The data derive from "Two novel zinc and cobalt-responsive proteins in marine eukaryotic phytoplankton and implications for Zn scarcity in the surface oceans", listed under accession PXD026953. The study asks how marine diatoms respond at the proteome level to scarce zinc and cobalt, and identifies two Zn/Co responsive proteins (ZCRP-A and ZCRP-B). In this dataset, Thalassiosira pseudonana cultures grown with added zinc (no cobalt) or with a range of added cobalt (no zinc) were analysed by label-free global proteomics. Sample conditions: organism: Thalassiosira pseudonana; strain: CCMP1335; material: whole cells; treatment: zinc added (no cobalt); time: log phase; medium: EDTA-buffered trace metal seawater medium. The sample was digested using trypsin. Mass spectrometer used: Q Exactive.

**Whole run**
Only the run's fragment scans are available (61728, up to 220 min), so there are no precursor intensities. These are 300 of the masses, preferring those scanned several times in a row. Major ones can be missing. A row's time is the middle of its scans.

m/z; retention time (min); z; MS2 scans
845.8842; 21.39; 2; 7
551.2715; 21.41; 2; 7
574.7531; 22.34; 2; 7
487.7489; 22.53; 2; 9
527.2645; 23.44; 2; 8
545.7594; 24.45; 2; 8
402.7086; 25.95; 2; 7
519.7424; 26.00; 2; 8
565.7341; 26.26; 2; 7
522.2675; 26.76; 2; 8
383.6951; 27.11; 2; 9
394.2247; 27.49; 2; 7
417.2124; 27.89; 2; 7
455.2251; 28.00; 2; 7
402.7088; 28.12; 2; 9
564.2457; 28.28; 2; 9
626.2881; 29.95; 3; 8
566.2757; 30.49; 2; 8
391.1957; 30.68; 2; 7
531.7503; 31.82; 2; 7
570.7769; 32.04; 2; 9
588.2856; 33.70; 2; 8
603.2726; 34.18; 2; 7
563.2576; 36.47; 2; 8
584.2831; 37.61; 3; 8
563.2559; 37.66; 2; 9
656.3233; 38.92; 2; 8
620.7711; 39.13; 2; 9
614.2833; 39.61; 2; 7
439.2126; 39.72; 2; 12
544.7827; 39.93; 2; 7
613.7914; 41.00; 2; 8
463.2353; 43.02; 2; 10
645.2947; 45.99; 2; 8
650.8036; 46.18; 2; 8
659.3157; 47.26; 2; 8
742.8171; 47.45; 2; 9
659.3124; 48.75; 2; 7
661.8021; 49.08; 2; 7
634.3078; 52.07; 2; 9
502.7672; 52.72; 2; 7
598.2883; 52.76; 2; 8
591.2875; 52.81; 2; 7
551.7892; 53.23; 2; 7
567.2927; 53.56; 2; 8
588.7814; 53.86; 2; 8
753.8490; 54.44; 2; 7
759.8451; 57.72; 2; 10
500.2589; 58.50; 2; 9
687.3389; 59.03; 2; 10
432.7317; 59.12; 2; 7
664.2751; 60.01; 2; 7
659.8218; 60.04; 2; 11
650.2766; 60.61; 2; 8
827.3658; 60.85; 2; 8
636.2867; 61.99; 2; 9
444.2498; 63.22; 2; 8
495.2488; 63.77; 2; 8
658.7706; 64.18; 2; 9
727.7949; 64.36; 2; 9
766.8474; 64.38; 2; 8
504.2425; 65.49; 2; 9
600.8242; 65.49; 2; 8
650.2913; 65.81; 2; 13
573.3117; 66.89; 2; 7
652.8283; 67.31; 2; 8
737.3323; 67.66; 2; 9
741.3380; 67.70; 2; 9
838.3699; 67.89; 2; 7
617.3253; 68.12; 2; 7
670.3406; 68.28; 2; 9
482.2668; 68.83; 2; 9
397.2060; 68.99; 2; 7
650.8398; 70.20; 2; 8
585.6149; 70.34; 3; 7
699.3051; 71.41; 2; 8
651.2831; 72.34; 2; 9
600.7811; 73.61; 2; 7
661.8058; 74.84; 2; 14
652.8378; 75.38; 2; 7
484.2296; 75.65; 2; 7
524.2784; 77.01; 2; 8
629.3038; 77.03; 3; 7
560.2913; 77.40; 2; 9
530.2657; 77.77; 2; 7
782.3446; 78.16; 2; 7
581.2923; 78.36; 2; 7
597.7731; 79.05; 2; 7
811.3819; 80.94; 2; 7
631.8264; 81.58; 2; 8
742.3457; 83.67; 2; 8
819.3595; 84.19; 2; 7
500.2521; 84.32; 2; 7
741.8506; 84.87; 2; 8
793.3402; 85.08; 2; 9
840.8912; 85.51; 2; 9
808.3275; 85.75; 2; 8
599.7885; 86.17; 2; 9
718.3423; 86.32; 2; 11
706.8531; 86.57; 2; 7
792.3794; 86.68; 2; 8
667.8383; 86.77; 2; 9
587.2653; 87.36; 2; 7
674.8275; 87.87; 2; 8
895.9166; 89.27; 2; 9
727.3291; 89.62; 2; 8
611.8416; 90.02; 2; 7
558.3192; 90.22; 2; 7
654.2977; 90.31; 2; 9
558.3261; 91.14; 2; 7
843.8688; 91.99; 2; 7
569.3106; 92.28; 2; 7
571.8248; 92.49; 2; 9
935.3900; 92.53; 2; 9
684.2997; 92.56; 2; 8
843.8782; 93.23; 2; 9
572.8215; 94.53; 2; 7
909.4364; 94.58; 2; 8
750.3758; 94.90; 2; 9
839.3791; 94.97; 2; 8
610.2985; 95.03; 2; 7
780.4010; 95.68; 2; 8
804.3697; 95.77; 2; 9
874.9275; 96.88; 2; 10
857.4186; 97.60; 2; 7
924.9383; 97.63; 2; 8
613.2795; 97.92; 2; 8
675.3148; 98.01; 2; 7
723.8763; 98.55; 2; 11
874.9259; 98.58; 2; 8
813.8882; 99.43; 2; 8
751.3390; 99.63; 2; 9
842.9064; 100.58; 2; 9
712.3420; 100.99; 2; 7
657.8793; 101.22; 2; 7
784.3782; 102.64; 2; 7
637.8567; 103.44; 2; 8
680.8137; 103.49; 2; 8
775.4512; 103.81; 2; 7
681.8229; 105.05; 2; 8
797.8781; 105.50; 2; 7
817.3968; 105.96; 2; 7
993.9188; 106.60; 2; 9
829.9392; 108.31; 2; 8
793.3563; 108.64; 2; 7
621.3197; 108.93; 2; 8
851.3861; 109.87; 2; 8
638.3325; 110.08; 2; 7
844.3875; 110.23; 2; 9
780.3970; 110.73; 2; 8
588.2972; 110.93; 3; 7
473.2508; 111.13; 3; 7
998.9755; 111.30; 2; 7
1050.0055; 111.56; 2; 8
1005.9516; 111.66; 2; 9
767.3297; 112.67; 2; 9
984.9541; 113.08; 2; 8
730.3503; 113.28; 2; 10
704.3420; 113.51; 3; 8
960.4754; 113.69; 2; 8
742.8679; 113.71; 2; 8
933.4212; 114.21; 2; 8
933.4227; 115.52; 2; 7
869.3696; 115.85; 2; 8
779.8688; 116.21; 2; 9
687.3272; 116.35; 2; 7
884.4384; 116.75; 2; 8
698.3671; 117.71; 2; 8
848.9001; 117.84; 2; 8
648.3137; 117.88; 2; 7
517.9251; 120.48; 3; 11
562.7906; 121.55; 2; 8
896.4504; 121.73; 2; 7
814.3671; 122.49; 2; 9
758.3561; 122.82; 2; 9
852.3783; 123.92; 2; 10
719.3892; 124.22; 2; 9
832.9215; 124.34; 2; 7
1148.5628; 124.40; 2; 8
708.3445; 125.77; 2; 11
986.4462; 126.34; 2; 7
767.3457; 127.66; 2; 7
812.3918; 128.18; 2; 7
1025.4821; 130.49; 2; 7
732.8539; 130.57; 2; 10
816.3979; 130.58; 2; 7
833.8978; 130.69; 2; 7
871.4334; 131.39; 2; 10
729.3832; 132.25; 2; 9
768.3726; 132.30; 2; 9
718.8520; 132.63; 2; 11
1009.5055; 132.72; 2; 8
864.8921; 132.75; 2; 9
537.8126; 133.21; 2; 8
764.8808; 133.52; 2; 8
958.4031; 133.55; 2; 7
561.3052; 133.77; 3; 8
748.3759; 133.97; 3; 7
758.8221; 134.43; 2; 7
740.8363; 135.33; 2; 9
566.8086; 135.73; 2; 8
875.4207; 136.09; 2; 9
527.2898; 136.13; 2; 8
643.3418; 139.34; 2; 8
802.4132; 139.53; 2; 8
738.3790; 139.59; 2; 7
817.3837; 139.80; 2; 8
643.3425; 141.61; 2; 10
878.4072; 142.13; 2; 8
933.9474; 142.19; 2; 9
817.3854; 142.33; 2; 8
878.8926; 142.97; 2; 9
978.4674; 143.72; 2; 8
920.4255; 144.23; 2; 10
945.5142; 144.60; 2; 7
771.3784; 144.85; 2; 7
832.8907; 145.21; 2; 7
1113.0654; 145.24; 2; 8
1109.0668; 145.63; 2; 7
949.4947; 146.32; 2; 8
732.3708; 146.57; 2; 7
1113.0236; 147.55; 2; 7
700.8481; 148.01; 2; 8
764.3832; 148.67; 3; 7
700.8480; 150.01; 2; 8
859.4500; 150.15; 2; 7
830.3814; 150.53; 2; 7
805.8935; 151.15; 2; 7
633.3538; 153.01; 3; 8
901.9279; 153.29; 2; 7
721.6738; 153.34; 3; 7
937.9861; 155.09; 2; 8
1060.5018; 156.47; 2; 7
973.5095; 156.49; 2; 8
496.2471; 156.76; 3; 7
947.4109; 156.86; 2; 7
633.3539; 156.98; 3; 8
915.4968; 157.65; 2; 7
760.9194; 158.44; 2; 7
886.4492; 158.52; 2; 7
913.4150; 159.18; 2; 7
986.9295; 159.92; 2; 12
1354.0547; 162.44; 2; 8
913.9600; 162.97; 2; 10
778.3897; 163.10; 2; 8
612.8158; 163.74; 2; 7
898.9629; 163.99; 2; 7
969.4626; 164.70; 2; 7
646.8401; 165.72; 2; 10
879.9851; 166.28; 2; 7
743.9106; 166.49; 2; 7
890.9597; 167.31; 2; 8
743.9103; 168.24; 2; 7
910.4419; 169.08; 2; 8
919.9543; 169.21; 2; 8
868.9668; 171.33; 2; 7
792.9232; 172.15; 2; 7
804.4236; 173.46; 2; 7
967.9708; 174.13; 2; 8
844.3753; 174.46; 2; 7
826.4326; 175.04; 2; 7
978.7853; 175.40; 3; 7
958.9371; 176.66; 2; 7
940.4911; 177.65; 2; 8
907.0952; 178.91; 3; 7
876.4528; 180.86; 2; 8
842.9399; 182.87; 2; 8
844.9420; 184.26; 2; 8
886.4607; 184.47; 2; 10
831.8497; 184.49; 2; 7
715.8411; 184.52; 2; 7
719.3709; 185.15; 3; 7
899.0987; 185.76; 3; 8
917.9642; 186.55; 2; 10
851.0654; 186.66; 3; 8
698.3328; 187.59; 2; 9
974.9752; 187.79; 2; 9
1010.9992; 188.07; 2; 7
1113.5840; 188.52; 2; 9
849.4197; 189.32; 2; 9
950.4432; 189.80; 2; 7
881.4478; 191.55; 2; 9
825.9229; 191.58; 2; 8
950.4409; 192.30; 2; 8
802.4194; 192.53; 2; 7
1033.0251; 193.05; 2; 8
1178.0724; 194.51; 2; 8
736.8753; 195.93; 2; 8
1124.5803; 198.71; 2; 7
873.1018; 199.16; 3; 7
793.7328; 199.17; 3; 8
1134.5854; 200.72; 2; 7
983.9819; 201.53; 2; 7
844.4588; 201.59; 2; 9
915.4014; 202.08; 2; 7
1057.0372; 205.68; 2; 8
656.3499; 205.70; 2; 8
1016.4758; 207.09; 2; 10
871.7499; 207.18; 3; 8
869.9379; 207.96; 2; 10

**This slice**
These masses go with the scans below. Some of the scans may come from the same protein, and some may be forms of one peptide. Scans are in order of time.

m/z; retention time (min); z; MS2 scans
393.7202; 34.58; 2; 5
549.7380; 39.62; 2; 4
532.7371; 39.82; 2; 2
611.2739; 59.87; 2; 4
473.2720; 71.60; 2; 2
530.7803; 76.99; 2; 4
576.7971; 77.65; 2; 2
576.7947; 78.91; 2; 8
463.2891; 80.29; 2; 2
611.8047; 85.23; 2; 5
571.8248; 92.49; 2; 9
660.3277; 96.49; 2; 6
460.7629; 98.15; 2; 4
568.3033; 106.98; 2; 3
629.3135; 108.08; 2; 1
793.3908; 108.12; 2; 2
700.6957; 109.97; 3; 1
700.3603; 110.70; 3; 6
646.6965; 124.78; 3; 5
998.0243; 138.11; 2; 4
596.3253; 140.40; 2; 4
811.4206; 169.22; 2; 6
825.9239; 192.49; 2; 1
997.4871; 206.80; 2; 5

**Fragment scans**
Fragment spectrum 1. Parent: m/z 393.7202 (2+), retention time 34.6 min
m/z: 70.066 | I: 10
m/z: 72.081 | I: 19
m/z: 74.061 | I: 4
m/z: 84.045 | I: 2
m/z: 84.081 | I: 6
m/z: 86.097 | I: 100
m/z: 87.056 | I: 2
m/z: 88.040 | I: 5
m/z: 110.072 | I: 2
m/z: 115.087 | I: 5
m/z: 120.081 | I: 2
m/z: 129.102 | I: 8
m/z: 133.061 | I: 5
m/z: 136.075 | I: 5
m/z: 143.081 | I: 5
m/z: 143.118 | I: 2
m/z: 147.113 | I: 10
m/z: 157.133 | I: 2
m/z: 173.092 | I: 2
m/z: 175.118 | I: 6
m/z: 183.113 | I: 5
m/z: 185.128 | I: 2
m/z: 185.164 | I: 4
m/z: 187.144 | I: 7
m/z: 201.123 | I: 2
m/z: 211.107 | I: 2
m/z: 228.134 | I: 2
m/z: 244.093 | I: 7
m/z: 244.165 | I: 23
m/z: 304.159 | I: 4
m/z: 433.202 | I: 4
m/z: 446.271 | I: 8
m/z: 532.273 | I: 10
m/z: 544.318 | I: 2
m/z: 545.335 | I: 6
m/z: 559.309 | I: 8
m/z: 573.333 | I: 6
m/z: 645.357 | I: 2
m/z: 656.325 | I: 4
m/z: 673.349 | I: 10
Identified fragments:
* 147.113 = y(1)
* 244.165 = y(2)
* 559.309 = y(5)
* 673.349 = y(6)
* 228.134 = b(2)
* 129.102 = y(1)-H2O
* 656.325 = y(6)-NH3
* 211.107 = b(2)-NH3
* 70.066 = imm(P)
* 72.081 = imm(V)
* 84.045 = imm(E-H2O)
* 84.081 = imm(K-NH3)
* 86.097 = imm(L/I)
* 87.056 = imm(N)
Putative peptide: LNSEVPK
Reliability: 65%

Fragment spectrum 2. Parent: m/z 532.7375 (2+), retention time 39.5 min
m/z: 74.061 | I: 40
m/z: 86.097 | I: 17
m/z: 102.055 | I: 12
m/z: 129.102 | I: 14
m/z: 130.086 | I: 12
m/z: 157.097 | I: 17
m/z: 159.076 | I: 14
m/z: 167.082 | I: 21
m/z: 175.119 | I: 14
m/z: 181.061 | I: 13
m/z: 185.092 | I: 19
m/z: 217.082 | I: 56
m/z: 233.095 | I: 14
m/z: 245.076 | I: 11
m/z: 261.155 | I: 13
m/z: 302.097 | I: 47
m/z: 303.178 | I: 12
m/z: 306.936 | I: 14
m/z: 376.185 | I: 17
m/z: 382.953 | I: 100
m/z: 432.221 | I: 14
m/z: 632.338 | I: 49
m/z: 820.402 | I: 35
Identified fragments:
* 175.119 = y(1)
* 303.178 = y(2)
* 432.221 = y(3)
* 632.338 = y(5)
* 820.402 = y(7)
* 245.076 = b(2)
* 302.097 = b(3)
* 217.082 = a(2)
* 233.095 = int(MT)
* 74.061 = imm(T)
* 102.055 = imm(E)
Putative peptide: DEGMTVEQR
Reliability: 99%

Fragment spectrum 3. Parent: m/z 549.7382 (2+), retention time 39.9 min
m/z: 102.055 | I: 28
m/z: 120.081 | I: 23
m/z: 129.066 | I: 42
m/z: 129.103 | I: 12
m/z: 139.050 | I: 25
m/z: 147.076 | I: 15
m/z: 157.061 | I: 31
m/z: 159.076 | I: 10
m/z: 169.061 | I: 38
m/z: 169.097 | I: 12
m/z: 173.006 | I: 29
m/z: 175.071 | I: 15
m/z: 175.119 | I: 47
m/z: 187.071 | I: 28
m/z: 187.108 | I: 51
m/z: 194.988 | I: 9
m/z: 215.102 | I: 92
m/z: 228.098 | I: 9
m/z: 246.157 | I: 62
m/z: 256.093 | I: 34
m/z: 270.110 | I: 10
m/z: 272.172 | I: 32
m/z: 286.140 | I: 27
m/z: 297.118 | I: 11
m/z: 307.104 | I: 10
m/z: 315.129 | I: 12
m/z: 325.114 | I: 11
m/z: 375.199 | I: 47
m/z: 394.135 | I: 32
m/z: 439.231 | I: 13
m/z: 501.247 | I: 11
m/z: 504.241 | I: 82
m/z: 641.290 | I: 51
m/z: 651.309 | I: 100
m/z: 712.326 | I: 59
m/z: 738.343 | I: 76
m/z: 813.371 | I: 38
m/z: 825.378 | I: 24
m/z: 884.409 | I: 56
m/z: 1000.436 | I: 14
Identified fragments:
* 175.119 = y(1)
* 246.157 = y(2)
* 375.199 = y(3)
* 504.241 = y(4)
* 651.309 = y(5)
* 738.343 = y(6)
* 825.378 = y(7)
* 187.071 = b(2)
* 169.061 = b(2)-H2O
* 256.093 = b(3)-H2O
* 102.055 = a(1)
* 159.076 = a(2)
* 147.076 = int(SS-CO)
* 157.061 = int(SS-H2O)
* 175.071 = int(SS)
* 120.081 = imm(F)
Putative peptide: EGSSSFEEAR
Reliability: 99%
Likely interfering peptide: VDATASDTYR/2 at m/z 549.76, with b(2) 215.102, b(3) 286.140, y(3) 439.231, y(5) 641.290, y(6) 712.326, y(7) 813.371, y(8) 884.409

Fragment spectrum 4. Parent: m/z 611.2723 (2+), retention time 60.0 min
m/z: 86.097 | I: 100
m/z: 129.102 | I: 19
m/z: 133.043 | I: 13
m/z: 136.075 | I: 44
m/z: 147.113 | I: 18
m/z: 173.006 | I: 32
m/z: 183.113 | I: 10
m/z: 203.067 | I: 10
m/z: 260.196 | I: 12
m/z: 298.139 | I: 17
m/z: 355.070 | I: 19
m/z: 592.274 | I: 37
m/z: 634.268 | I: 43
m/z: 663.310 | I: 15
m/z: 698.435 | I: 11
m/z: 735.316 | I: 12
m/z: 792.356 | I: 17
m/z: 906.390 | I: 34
Identified fragments:
* 147.113 = y(1)
* 260.196 = y(2)
* 592.274 = y(5)
* 663.310 = y(6)
* 792.356 = y(7)
* 906.390 = y(8)
* 203.067 = b(2)
* 129.102 = y(1)-H2O
* 298.139 = b(3)-H2O
* 86.097 = imm(L/I)
* 133.043 = imm(C(cam))
Putative peptide: DSLNEAGC[Carbamidomethyl]DIK
Reliability: 99%

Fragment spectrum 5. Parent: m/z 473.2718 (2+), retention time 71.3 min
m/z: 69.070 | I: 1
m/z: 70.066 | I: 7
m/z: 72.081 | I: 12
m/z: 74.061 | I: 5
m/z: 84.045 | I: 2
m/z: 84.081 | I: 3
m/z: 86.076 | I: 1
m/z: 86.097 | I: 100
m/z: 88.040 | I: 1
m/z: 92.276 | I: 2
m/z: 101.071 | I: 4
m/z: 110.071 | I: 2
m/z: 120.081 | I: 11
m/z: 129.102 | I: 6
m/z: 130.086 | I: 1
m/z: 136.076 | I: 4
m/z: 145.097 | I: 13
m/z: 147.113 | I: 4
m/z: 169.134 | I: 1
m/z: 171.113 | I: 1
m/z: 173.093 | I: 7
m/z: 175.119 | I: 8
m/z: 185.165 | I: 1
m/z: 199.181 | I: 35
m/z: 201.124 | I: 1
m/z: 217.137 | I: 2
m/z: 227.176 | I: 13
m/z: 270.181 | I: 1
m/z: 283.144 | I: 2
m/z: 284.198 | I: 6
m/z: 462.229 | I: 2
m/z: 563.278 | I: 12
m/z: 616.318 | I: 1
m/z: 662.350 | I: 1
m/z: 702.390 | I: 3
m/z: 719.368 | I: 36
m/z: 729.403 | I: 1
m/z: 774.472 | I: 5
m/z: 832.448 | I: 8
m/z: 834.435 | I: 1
Identified fragments:
* 147.113 = y(1)
* 719.368 = y(6)
* 832.448 = y(7)
* 227.176 = b(2)
* 129.102 = y(1)-H2O
* 130.086 = y(1)-NH3
* 199.181 = a(2)
* 72.081 = imm(V)
* 84.081 = imm(K-NH3)
* 86.097 = imm(L/I)
* 88.040 = imm(D)
Putative peptide: IIRSDDVK
Reliability: 40%

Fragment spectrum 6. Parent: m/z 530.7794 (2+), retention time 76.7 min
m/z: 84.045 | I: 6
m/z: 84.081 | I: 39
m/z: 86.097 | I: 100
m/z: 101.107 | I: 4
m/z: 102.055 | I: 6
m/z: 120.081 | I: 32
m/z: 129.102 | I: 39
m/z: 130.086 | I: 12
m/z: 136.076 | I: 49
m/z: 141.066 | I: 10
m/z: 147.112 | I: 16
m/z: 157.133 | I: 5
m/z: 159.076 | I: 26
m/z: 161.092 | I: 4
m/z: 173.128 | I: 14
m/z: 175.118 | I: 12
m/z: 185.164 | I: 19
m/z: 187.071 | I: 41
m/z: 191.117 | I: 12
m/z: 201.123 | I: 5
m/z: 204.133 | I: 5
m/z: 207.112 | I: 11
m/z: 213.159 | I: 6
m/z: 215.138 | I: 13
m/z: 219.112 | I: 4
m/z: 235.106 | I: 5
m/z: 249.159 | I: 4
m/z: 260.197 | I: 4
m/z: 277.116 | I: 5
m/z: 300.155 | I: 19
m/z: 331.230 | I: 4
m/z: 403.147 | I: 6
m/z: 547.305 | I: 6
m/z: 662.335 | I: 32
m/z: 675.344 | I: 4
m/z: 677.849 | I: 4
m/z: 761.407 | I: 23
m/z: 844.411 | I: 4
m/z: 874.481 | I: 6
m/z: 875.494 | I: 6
Identified fragments:
* 147.112 = y(1)
* 260.197 = y(2)
* 331.230 = y(3)
* 547.305 = y(5)
* 662.335 = y(6)
* 761.407 = y(7)
* 874.481 = y(8)
* 187.071 = b(2)
* 300.155 = b(3)
* 129.102 = y(1)-H2O
* 130.086 = y(1)-NH3
* 159.076 = a(2)
* 185.164 = int(LV-CO)
* 213.159 = int(LV)
* 403.147 = int(DSEA)
* 84.045 = imm(E-H2O)
* 84.081 = imm(K-NH3)
* 86.097 = imm(L/I)
* 101.107 = imm(K)
* 102.055 = imm(E)
Putative peptide: GELVDSEALK
Reliability: 99%

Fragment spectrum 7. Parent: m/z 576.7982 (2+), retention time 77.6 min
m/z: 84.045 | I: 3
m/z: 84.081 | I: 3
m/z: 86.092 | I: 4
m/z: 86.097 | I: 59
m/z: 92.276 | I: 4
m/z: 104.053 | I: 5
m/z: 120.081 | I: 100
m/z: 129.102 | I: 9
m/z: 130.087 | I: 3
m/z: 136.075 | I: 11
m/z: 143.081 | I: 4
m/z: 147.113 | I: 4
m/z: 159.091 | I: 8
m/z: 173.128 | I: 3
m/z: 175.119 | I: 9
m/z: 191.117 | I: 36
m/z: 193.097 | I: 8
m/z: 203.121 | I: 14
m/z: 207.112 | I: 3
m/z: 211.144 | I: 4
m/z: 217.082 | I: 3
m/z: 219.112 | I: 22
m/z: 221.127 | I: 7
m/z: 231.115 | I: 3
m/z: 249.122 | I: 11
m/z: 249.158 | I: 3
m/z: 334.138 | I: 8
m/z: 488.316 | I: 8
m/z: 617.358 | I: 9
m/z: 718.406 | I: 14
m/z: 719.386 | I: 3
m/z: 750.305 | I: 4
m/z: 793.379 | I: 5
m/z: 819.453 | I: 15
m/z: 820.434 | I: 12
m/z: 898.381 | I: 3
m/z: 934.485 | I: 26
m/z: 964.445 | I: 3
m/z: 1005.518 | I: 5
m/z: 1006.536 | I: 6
Identified fragments:
* 175.119 = y(1)
* 488.316 = y(4)
* 617.358 = y(5)
* 718.406 = y(6)
* 819.453 = y(7)
* 934.485 = y(8)
* 1005.518 = y(9)
* 219.112 = b(2)
* 334.138 = b(3)
* 191.117 = a(2)
* 217.082 = int(DT)
* 84.045 = imm(E-H2O)
* 86.097 = imm(L/I)
* 120.081 = imm(F)
Putative peptide: FADTTETIVR
Reliability: 99%

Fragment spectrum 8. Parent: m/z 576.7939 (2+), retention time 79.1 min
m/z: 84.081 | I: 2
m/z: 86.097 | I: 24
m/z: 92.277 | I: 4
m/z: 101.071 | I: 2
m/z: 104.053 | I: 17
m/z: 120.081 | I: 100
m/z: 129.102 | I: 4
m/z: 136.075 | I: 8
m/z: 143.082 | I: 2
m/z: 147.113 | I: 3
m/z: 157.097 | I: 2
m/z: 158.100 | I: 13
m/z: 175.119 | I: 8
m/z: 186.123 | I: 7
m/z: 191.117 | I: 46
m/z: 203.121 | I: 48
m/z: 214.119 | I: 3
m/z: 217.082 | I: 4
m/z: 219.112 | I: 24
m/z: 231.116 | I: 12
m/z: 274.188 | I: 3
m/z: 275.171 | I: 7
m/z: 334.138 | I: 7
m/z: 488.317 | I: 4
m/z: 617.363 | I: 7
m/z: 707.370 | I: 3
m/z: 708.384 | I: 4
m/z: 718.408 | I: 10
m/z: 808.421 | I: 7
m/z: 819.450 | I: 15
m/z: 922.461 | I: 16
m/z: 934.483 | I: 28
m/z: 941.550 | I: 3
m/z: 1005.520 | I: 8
The same precursor as scan 7. Shared peaks include scan 7's b(3), y(1), y(4), y(5), y(6), y(7), y(8) and y(9).
Identified fragments:
* 175.119 = y(1)
* 274.188 = y(2)
* 488.317 = y(4)
* 617.363 = y(5)
* 718.408 = y(6)
* 819.450 = y(7)
* 934.483 = y(8)
* 1005.520 = y(9)
* 219.112 = b(2)
* 334.138 = b(3)
* 191.117 = a(2)
* 217.082 = int(DT)
* 86.097 = imm(L/I)
* 120.081 = imm(F)
Putative peptide: FADTTETIVR
Reliability: 90%

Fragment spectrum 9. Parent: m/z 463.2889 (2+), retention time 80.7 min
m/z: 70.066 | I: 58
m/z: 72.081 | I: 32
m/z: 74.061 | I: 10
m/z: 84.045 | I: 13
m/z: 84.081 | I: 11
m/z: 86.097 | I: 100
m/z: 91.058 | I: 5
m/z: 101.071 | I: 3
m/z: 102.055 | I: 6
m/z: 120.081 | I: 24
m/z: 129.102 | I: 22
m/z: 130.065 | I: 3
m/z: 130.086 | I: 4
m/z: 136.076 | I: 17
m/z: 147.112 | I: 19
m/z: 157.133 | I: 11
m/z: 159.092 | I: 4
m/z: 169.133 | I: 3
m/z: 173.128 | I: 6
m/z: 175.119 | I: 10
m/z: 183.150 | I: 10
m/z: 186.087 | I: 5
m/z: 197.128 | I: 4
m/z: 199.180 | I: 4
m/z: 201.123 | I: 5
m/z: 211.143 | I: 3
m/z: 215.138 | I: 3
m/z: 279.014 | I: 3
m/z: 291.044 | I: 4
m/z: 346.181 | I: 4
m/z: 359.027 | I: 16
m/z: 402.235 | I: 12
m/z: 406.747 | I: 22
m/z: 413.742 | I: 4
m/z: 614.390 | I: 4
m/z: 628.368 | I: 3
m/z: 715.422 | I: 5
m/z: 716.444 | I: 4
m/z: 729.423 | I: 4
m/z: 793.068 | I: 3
Identified fragments:
* 147.112 = y(1)
* 402.235 = y(4)
* 614.390 = y(6)
* 715.422 = y(7)
* 406.747 = y(8)^2+
* 211.143 = b(2)
* 129.102 = y(1)-H2O
* 130.086 = y(1)-NH3
* 183.150 = a(2)
* 173.128 = int(TV-CO)
* 201.123 = int(TV)
* 70.066 = imm(P)
* 72.081 = imm(V)
* 74.061 = imm(T)
* 84.081 = imm(K-NH3)
* 86.097 = imm(L/I)
Putative peptide: IPTVLPASK
Reliability: 75%

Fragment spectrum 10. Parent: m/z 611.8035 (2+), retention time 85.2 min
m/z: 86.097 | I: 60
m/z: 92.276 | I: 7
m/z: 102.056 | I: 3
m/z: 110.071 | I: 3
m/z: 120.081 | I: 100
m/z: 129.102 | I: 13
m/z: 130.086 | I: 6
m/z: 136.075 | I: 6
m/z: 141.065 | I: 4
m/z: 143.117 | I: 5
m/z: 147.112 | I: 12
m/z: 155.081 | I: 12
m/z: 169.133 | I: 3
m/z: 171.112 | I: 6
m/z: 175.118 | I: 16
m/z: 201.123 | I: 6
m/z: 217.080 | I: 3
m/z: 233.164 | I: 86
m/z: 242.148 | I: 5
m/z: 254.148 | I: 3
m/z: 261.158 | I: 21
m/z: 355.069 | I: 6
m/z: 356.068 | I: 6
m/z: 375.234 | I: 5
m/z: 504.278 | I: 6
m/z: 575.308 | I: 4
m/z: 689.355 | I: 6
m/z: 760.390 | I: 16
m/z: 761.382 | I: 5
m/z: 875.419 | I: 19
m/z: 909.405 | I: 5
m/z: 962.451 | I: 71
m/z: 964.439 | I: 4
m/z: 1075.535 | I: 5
Identified fragments:
* 175.118 = y(1)
* 375.234 = y(3)
* 504.278 = y(4)
* 575.308 = y(5)
* 689.355 = y(6)
* 760.390 = y(7)
* 875.419 = y(8)
* 962.451 = y(9)
* 1075.535 = y(10)
* 261.158 = b(2)
* 233.164 = a(2)
* 201.123 = int(LS)
* 86.097 = imm(L/I)
* 102.056 = imm(E)
* 120.081 = imm(F)
Putative peptide: FLSDANAELSR
Reliability: 99%

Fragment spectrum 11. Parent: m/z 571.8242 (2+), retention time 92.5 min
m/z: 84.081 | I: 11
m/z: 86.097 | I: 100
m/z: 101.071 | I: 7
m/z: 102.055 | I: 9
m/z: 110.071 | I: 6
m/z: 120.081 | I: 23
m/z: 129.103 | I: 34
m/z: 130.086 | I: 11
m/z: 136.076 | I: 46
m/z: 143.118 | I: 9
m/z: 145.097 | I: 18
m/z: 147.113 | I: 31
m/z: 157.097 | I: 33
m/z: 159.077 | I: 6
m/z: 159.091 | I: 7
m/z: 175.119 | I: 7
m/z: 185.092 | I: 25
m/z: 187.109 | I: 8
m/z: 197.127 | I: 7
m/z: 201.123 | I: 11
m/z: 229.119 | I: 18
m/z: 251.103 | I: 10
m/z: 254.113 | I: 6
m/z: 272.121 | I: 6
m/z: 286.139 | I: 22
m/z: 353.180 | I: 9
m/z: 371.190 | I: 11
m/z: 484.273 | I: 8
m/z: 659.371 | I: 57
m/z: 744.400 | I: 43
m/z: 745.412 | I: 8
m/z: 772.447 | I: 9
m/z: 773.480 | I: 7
Identified fragments:
* 147.113 = y(1)
* 659.371 = y(6)
* 772.447 = y(7)
* 185.092 = b(2)
* 272.121 = b(3)
* 371.190 = b(4)
* 484.273 = b(5)
* 129.103 = y(1)-H2O
* 130.086 = y(1)-NH3
* 254.113 = b(3)-H2O
* 353.180 = b(4)-H2O
* 157.097 = a(2)
* 201.123 = int(SI)
* 84.081 = imm(K-NH3)
* 86.097 = imm(L/I)
Putative peptide: SPSVLPSITNK
Reliability: 99%

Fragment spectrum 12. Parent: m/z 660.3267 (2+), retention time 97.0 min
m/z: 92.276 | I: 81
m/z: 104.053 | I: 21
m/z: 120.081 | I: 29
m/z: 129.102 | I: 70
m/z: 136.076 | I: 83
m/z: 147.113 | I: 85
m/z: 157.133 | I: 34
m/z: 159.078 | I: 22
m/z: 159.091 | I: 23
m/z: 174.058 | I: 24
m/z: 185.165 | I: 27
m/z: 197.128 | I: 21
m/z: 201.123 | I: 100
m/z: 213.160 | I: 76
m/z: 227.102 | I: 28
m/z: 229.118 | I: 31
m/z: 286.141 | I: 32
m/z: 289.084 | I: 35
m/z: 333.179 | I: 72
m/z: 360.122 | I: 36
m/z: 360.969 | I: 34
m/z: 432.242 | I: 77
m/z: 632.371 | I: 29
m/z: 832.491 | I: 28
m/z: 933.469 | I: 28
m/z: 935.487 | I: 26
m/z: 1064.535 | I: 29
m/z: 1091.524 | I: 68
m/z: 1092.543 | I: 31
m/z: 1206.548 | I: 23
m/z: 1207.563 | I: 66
Identified fragments:
* 147.113 = y(1)
* 333.179 = y(3)
* 432.242 = y(4)
* 933.469 = y(8)
* 1091.524 = y(10)
* 1206.548 = y(11)
* 229.118 = b(2)
* 286.141 = b(3)
* 129.102 = y(1)-H2O
* 201.123 = a(2)
* 159.091 = imm(W)
Putative peptide: IDGTDTWVVGEK
Reliability: 99%

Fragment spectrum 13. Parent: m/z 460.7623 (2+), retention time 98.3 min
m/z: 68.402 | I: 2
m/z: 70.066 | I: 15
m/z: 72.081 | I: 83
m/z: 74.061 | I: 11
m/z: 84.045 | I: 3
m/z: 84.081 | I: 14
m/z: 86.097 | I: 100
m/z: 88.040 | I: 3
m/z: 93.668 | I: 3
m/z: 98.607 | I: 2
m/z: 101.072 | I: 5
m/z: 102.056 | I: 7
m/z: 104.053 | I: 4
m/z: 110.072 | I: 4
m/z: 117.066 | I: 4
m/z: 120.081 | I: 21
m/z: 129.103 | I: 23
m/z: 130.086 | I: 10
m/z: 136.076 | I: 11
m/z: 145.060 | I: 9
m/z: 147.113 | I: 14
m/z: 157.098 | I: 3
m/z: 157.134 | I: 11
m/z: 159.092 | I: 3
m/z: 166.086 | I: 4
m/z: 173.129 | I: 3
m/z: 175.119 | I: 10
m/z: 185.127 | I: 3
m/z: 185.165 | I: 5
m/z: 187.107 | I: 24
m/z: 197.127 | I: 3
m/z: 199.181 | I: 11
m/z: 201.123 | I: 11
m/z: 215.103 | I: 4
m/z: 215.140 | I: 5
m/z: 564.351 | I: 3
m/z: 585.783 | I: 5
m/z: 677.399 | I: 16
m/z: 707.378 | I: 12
Identified fragments: nothing assigned
Putative peptide: unidentified

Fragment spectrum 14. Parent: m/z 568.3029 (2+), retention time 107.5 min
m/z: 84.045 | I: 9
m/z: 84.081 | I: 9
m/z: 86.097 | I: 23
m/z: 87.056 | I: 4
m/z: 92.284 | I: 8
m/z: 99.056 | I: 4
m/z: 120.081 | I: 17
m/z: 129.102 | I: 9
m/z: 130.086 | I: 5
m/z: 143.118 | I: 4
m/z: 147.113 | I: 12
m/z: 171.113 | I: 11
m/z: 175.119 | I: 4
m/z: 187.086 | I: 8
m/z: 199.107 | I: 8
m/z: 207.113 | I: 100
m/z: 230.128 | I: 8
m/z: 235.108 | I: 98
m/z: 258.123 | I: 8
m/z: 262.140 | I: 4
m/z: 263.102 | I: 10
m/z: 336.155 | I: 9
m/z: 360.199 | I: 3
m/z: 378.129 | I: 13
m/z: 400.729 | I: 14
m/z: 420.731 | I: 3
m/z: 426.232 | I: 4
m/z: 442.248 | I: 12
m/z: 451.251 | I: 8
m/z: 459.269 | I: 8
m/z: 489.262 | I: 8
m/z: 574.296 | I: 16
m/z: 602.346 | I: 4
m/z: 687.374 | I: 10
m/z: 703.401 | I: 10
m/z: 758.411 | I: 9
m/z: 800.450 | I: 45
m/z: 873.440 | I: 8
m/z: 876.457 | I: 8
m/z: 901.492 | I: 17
Identified fragments:
* 147.113 = y(1)
* 262.140 = y(2)
* 489.262 = y(4)
* 602.346 = y(5)
* 703.401 = y(6)
* 800.450 = y(7)
* 400.729 = y(7)^2+
* 901.492 = y(8)
* 451.251 = y(8)^2+
* 235.108 = b(2)
* 336.155 = b(3)
* 129.102 = y(1)-H2O
* 130.086 = y(1)-NH3
* 442.248 = y(8)-H2O^2+
* 207.113 = a(2)
* 171.113 = int(TP-CO)
* 199.107 = int(TP)
* 426.232 = int(PTLN)
* 84.081 = imm(K-NH3)
* 86.097 = imm(L/I)
* 87.056 = imm(N)
* 120.081 = imm(F)
Putative peptide: SFTPTLNIDK
Reliability: 99%

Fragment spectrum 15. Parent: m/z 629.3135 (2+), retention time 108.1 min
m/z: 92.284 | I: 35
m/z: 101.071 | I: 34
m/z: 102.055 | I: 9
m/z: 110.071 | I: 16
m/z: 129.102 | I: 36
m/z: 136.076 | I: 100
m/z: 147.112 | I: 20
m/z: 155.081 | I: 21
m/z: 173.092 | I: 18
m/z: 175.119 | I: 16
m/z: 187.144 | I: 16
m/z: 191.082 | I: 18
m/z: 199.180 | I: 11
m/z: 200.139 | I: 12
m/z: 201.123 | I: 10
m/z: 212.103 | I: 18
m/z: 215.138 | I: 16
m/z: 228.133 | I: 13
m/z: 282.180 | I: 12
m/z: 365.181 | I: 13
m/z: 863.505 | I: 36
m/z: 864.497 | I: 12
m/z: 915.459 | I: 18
Identified fragments: nothing assigned
Putative peptide: unassigned

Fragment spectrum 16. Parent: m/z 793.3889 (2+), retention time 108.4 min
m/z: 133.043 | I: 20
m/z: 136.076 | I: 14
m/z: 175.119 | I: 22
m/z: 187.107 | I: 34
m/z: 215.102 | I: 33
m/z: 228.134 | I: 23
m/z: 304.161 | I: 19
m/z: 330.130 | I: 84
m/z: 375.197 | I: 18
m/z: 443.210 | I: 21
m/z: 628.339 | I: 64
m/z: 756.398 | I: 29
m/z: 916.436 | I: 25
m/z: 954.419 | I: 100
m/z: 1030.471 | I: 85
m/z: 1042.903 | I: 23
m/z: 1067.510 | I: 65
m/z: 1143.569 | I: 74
Identified fragments:
* 175.119 = y(1)
* 304.161 = y(2)
* 375.197 = y(3)
* 628.339 = y(6)
* 756.398 = y(7)
* 916.436 = y(8)
* 1030.471 = y(9)
* 215.102 = b(2)
* 330.130 = b(3)
* 443.210 = b(4)
* 187.107 = a(2)
* 228.134 = int(LN)
* 133.043 = imm(C(cam))
Putative peptide: DVDLLNC[Carbamidomethyl]QGPVAER
Reliability: 99%

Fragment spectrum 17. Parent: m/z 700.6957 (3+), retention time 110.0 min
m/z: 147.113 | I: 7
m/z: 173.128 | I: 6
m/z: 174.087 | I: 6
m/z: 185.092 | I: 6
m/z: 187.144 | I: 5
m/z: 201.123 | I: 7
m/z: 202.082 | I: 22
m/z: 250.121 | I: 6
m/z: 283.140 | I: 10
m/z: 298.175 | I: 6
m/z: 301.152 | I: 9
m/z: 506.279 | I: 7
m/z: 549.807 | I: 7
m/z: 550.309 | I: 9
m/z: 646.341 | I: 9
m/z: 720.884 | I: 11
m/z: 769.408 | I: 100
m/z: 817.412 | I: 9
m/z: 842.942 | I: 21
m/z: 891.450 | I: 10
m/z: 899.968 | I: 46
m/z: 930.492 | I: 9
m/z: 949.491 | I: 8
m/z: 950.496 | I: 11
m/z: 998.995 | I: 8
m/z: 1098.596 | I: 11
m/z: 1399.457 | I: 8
Identified fragments:
* 720.884 = y(13)^2+
* 769.408 = y(14)^2+
* 842.942 = y(15)^2+
* 899.968 = y(16)^2+
* 949.491 = y(17)^2+
* 202.082 = b(2)
* 301.152 = b(3)
* 891.450 = y(16)-NH3^2+
* 283.140 = b(3)-H2O
* 174.087 = a(2)
* 173.128 = int(SL-CO)
* 185.092 = int(PS)
* 201.123 = int(SL)
* 298.175 = int(SLP)
Putative peptide: NSVNFPSASLPNRPENSIR as its M+1 isotope
Reliability: 90%

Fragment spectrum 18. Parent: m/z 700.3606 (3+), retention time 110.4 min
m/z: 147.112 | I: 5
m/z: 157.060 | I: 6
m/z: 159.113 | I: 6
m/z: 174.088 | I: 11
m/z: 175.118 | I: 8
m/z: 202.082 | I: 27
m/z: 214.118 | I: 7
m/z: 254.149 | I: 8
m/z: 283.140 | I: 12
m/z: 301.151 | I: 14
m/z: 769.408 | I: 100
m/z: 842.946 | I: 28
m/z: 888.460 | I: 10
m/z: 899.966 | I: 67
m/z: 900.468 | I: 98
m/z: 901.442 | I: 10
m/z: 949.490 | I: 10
Identified fragments:
* 175.118 = y(1)
* 769.408 = y(14)^2+
* 842.946 = y(15)^2+
* 899.966 = y(16)^2+
* 949.490 = y(17)^2+
* 202.082 = b(2)
* 301.151 = b(3)
* 283.140 = b(3)-H2O
* 174.088 = a(2)
* 214.118 = int(VN)
* 900.468 = y(16)^2+ 13C
Putative peptide: NSVNFPSASLPNRPENSIR
Reliability: 90%

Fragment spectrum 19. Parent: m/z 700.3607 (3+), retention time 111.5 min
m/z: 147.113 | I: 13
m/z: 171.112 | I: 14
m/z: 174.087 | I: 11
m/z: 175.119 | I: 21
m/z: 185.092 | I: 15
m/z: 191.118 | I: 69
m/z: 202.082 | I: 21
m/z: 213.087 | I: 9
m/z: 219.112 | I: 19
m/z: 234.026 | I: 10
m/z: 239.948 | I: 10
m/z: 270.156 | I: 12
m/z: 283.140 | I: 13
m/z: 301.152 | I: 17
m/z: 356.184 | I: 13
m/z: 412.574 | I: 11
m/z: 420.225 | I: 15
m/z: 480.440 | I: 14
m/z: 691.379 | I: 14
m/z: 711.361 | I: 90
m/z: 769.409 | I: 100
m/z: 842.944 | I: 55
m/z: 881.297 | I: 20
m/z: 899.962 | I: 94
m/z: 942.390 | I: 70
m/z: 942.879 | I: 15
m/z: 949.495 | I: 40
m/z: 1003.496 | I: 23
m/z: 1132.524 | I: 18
Same precursor as scan 18. Recurring here: that scan's b(2), b(3), y(1), y(14)^2+, y(15)^2+, y(16)^2+ and y(17)^2+.
Identified fragments:
* 175.119 = y(1)
* 769.409 = y(14)^2+
* 842.944 = y(15)^2+
* 899.962 = y(16)^2+
* 949.495 = y(17)^2+
* 202.082 = b(2)
* 301.152 = b(3)
* 283.140 = b(3)-H2O
* 174.087 = a(2)
* 185.092 = int(PS)
Putative peptide: NSVNFPSASLPNRPENSIR
Reliability: 90%

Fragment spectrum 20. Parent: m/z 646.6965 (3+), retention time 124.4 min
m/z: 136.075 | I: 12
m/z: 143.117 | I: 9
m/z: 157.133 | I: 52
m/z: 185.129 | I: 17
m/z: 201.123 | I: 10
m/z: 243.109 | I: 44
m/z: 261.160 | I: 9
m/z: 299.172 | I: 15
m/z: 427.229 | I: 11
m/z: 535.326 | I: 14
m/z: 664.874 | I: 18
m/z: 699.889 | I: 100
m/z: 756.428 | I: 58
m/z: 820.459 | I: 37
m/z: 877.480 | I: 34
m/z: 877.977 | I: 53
Identified fragments:
* 535.326 = y(10)^2+
* 699.889 = y(13)^2+
* 756.428 = y(14)^2+
* 820.459 = y(15)^2+
* 877.480 = y(16)^2+
* 185.129 = b(2)
* 299.172 = b(3)
* 427.229 = b(4)
* 157.133 = a(2)
* 243.109 = int(NQ)
* 877.977 = y(16)^2+ 13C
Putative peptide: ALNQLAEEGVIRPVSVSR
Reliability: 90%

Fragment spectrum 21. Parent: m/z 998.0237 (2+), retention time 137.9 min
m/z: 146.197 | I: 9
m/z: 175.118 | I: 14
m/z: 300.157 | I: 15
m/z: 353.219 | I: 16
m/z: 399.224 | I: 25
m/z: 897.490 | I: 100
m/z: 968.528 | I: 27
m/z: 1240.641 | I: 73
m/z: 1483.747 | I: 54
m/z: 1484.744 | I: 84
Identified fragments:
* 175.118 = y(1)
* 897.490 = y(8)
* 968.528 = y(9)
* 1240.641 = y(12)
* 1483.747 = y(14)
* 300.157 = b(3)
* 399.224 = b(4)
* 1484.744 = y(14) 13C
Putative peptide: EIGVIGWGSQAPAQAQNLR
Reliability: 90%

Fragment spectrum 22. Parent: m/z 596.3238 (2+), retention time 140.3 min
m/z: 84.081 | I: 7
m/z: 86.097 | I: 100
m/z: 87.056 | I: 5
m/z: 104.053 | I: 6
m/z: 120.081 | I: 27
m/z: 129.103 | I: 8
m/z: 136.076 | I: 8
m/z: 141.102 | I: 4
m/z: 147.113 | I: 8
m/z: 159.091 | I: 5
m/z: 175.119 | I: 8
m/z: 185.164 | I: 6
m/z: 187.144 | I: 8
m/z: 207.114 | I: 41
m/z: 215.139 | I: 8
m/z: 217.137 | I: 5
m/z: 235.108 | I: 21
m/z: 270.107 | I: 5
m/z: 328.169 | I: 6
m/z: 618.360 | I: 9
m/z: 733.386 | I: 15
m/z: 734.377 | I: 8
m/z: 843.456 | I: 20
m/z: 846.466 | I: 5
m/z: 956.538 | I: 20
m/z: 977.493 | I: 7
Identified fragments:
* 175.119 = y(1)
* 618.360 = y(6)
* 733.386 = y(7)
* 846.466 = y(8)
* 977.493 = y(9)
* 215.139 = b(2)
* 843.456 = b(8)
* 328.169 = b(3)-H2O
* 187.144 = a(2)
* 86.097 = imm(L/I)
* 104.053 = imm(M)
Putative peptide: ITMLDGVLSSR
Reliability: 99%

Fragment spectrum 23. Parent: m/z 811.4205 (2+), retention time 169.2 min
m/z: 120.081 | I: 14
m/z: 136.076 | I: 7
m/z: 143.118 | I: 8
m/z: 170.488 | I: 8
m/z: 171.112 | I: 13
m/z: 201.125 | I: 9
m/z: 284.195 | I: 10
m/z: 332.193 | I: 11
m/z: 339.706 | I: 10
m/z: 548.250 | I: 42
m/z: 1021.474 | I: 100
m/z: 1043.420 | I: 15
Identified fragments:
* 548.250 = y(5)
* 1021.474 = y(10)
* 171.112 = b(2)
* 284.195 = b(3)
* 143.118 = a(2)
* 120.081 = imm(F)
Putative peptide: VALFAVPGAFTPGC[Carbamidomethyl]SK
Reliability: 90%

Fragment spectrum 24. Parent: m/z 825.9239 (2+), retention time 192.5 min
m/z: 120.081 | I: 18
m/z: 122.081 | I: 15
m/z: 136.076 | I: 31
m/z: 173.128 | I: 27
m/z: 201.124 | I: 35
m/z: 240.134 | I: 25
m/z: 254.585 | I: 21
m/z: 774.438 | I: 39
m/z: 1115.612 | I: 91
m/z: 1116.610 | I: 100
Identified fragments:
* 774.438 = y(7)
* 1115.612 = y(10)
* 201.124 = b(2)
* 240.134 = b(3)-H2O
* 173.128 = a(2)
* 136.076 = imm(Y)
* 1116.610 = y(10) 13C
Putative peptide: VTGYDPMLSIENALK
Reliability: 60%

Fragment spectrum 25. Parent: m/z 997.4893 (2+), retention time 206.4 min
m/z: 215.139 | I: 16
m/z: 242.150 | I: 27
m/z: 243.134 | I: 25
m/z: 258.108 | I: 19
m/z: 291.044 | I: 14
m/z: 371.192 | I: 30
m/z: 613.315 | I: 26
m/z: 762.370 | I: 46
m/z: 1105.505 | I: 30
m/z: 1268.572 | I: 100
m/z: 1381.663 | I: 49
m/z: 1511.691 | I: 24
Identified fragments:
* 762.370 = y(7)
* 1105.505 = y(10)
* 1268.572 = y(11)
* 1381.663 = y(12)
* 243.134 = b(2)
* 613.315 = b(5)
* 215.139 = a(2)
* 242.150 = int(LQ)
* 258.108 = int(QE)
* 371.192 = int(LQE)
Putative peptide: EILQEIYDEVSSGNEIR
Reliability: 90%

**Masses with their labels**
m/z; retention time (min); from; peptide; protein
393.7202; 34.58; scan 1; LNSEVPK (uncertain); RS25, if the peptide is right
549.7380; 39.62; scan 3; EGSSSFEEAR; Ketol-acid reductoisomerase, chloroplastic (B8C486)
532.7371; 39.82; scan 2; DEGMTVEQR; Branched-chain-amino-acid transaminase (B8BY53)
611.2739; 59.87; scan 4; DSLNEAGC[Carbamidomethyl]DIK; Ketol-acid reductoisomerase, chloroplastic (B8C486)
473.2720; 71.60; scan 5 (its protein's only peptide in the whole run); IIRSDDVK (only a guess); Uncharacterized protein (A0AAD3D7J3), if the peptide is right (rests on one peptide)
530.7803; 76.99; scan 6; GELVDSEALK; phosphoglycerate dehydrogenase (B8LCI4)
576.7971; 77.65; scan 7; FADTTETIVR; Ketol-acid reductoisomerase, chloroplastic (B8C486)
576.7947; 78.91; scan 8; FADTTETIVR; Ketol-acid reductoisomerase, chloroplastic (B8C486)
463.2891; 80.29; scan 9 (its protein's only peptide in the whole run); IPTVLPASK (uncertain); RPT2, if the peptide is right (rests on one peptide)
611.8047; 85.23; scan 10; FLSDANAELSR; Thioredoxin domain-containing protein (B8C6V9)
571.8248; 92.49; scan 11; SPSVLPSITNK; Branched-chain-amino-acid transaminase (B8BY53)
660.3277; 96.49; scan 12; IDGTDTWVVGEK; Ketol-acid reductoisomerase, chloroplastic (B8C486)
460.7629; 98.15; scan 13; no label; -
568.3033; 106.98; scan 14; SFTPTLNIDK; RL27A
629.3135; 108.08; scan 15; no label; -
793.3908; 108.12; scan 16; DVDLLNC[Carbamidomethyl]QGPVAER; ALD2
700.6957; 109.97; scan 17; NSVNFPSASLPNRPENSIR as its M+1 isotope; phosphoglycerate dehydrogenase (B8LCI4)
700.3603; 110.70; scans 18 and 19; NSVNFPSASLPNRPENSIR; phosphoglycerate dehydrogenase (B8LCI4)
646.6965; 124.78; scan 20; ALNQLAEEGVIRPVSVSR; RS25
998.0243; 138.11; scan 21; EIGVIGWGSQAPAQAQNLR; Ketol-acid reductoisomerase, chloroplastic (B8C486)
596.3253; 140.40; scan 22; ITMLDGVLSSR; phosphoglycerate dehydrogenase (B8LCI4)
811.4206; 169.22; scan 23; VALFAVPGAFTPGC[Carbamidomethyl]SK; Thioredoxin domain-containing protein (B8C6V9)
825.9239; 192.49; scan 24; VTGYDPMLSIENALK (uncertain); phosphoglycerate dehydrogenase (B8LCI4), if the peptide is right
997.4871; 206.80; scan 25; EILQEIYDEVSSGNEIR; Ketol-acid reductoisomerase, chloroplastic (B8C486)

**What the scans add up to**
- Scans 2 and 11: 2 peptides of Branched-chain-amino-acid transaminase (THAPSDRAFT_21813, B8BY53, Thalassiosira pseudonana). These scans cover residues 304-314 and 322-330 of its 407 residues.
- Scans 3, 4, 7, 8, 12, 21 and 25: 6 peptides of Ketol-acid reductoisomerase, chloroplastic (THAPSDRAFT_23228, B8C486, Thalassiosira pseudonana). These scans cover residues 50-59, 77-106, 113-122, 347-363 and 380-391 of its 536 residues.
- Scans 6, 17, 18, 19 and 22: 3 peptides of phosphoglycerate dehydrogenase (THAPSDRAFT_25130, B8LCI4, Thalassiosira pseudonana). These scans cover residues 289-298, 359-377 and 438-448 of its 468 residues. Scan 24 may belong here too.
- Scans 10 and 23: 2 peptides of Thioredoxin domain-containing protein (THAPSDRAFT_270261, B8C6V9, Thalassiosira pseudonana). These scans cover residues 96-111 and 159-169 of its 217 residues.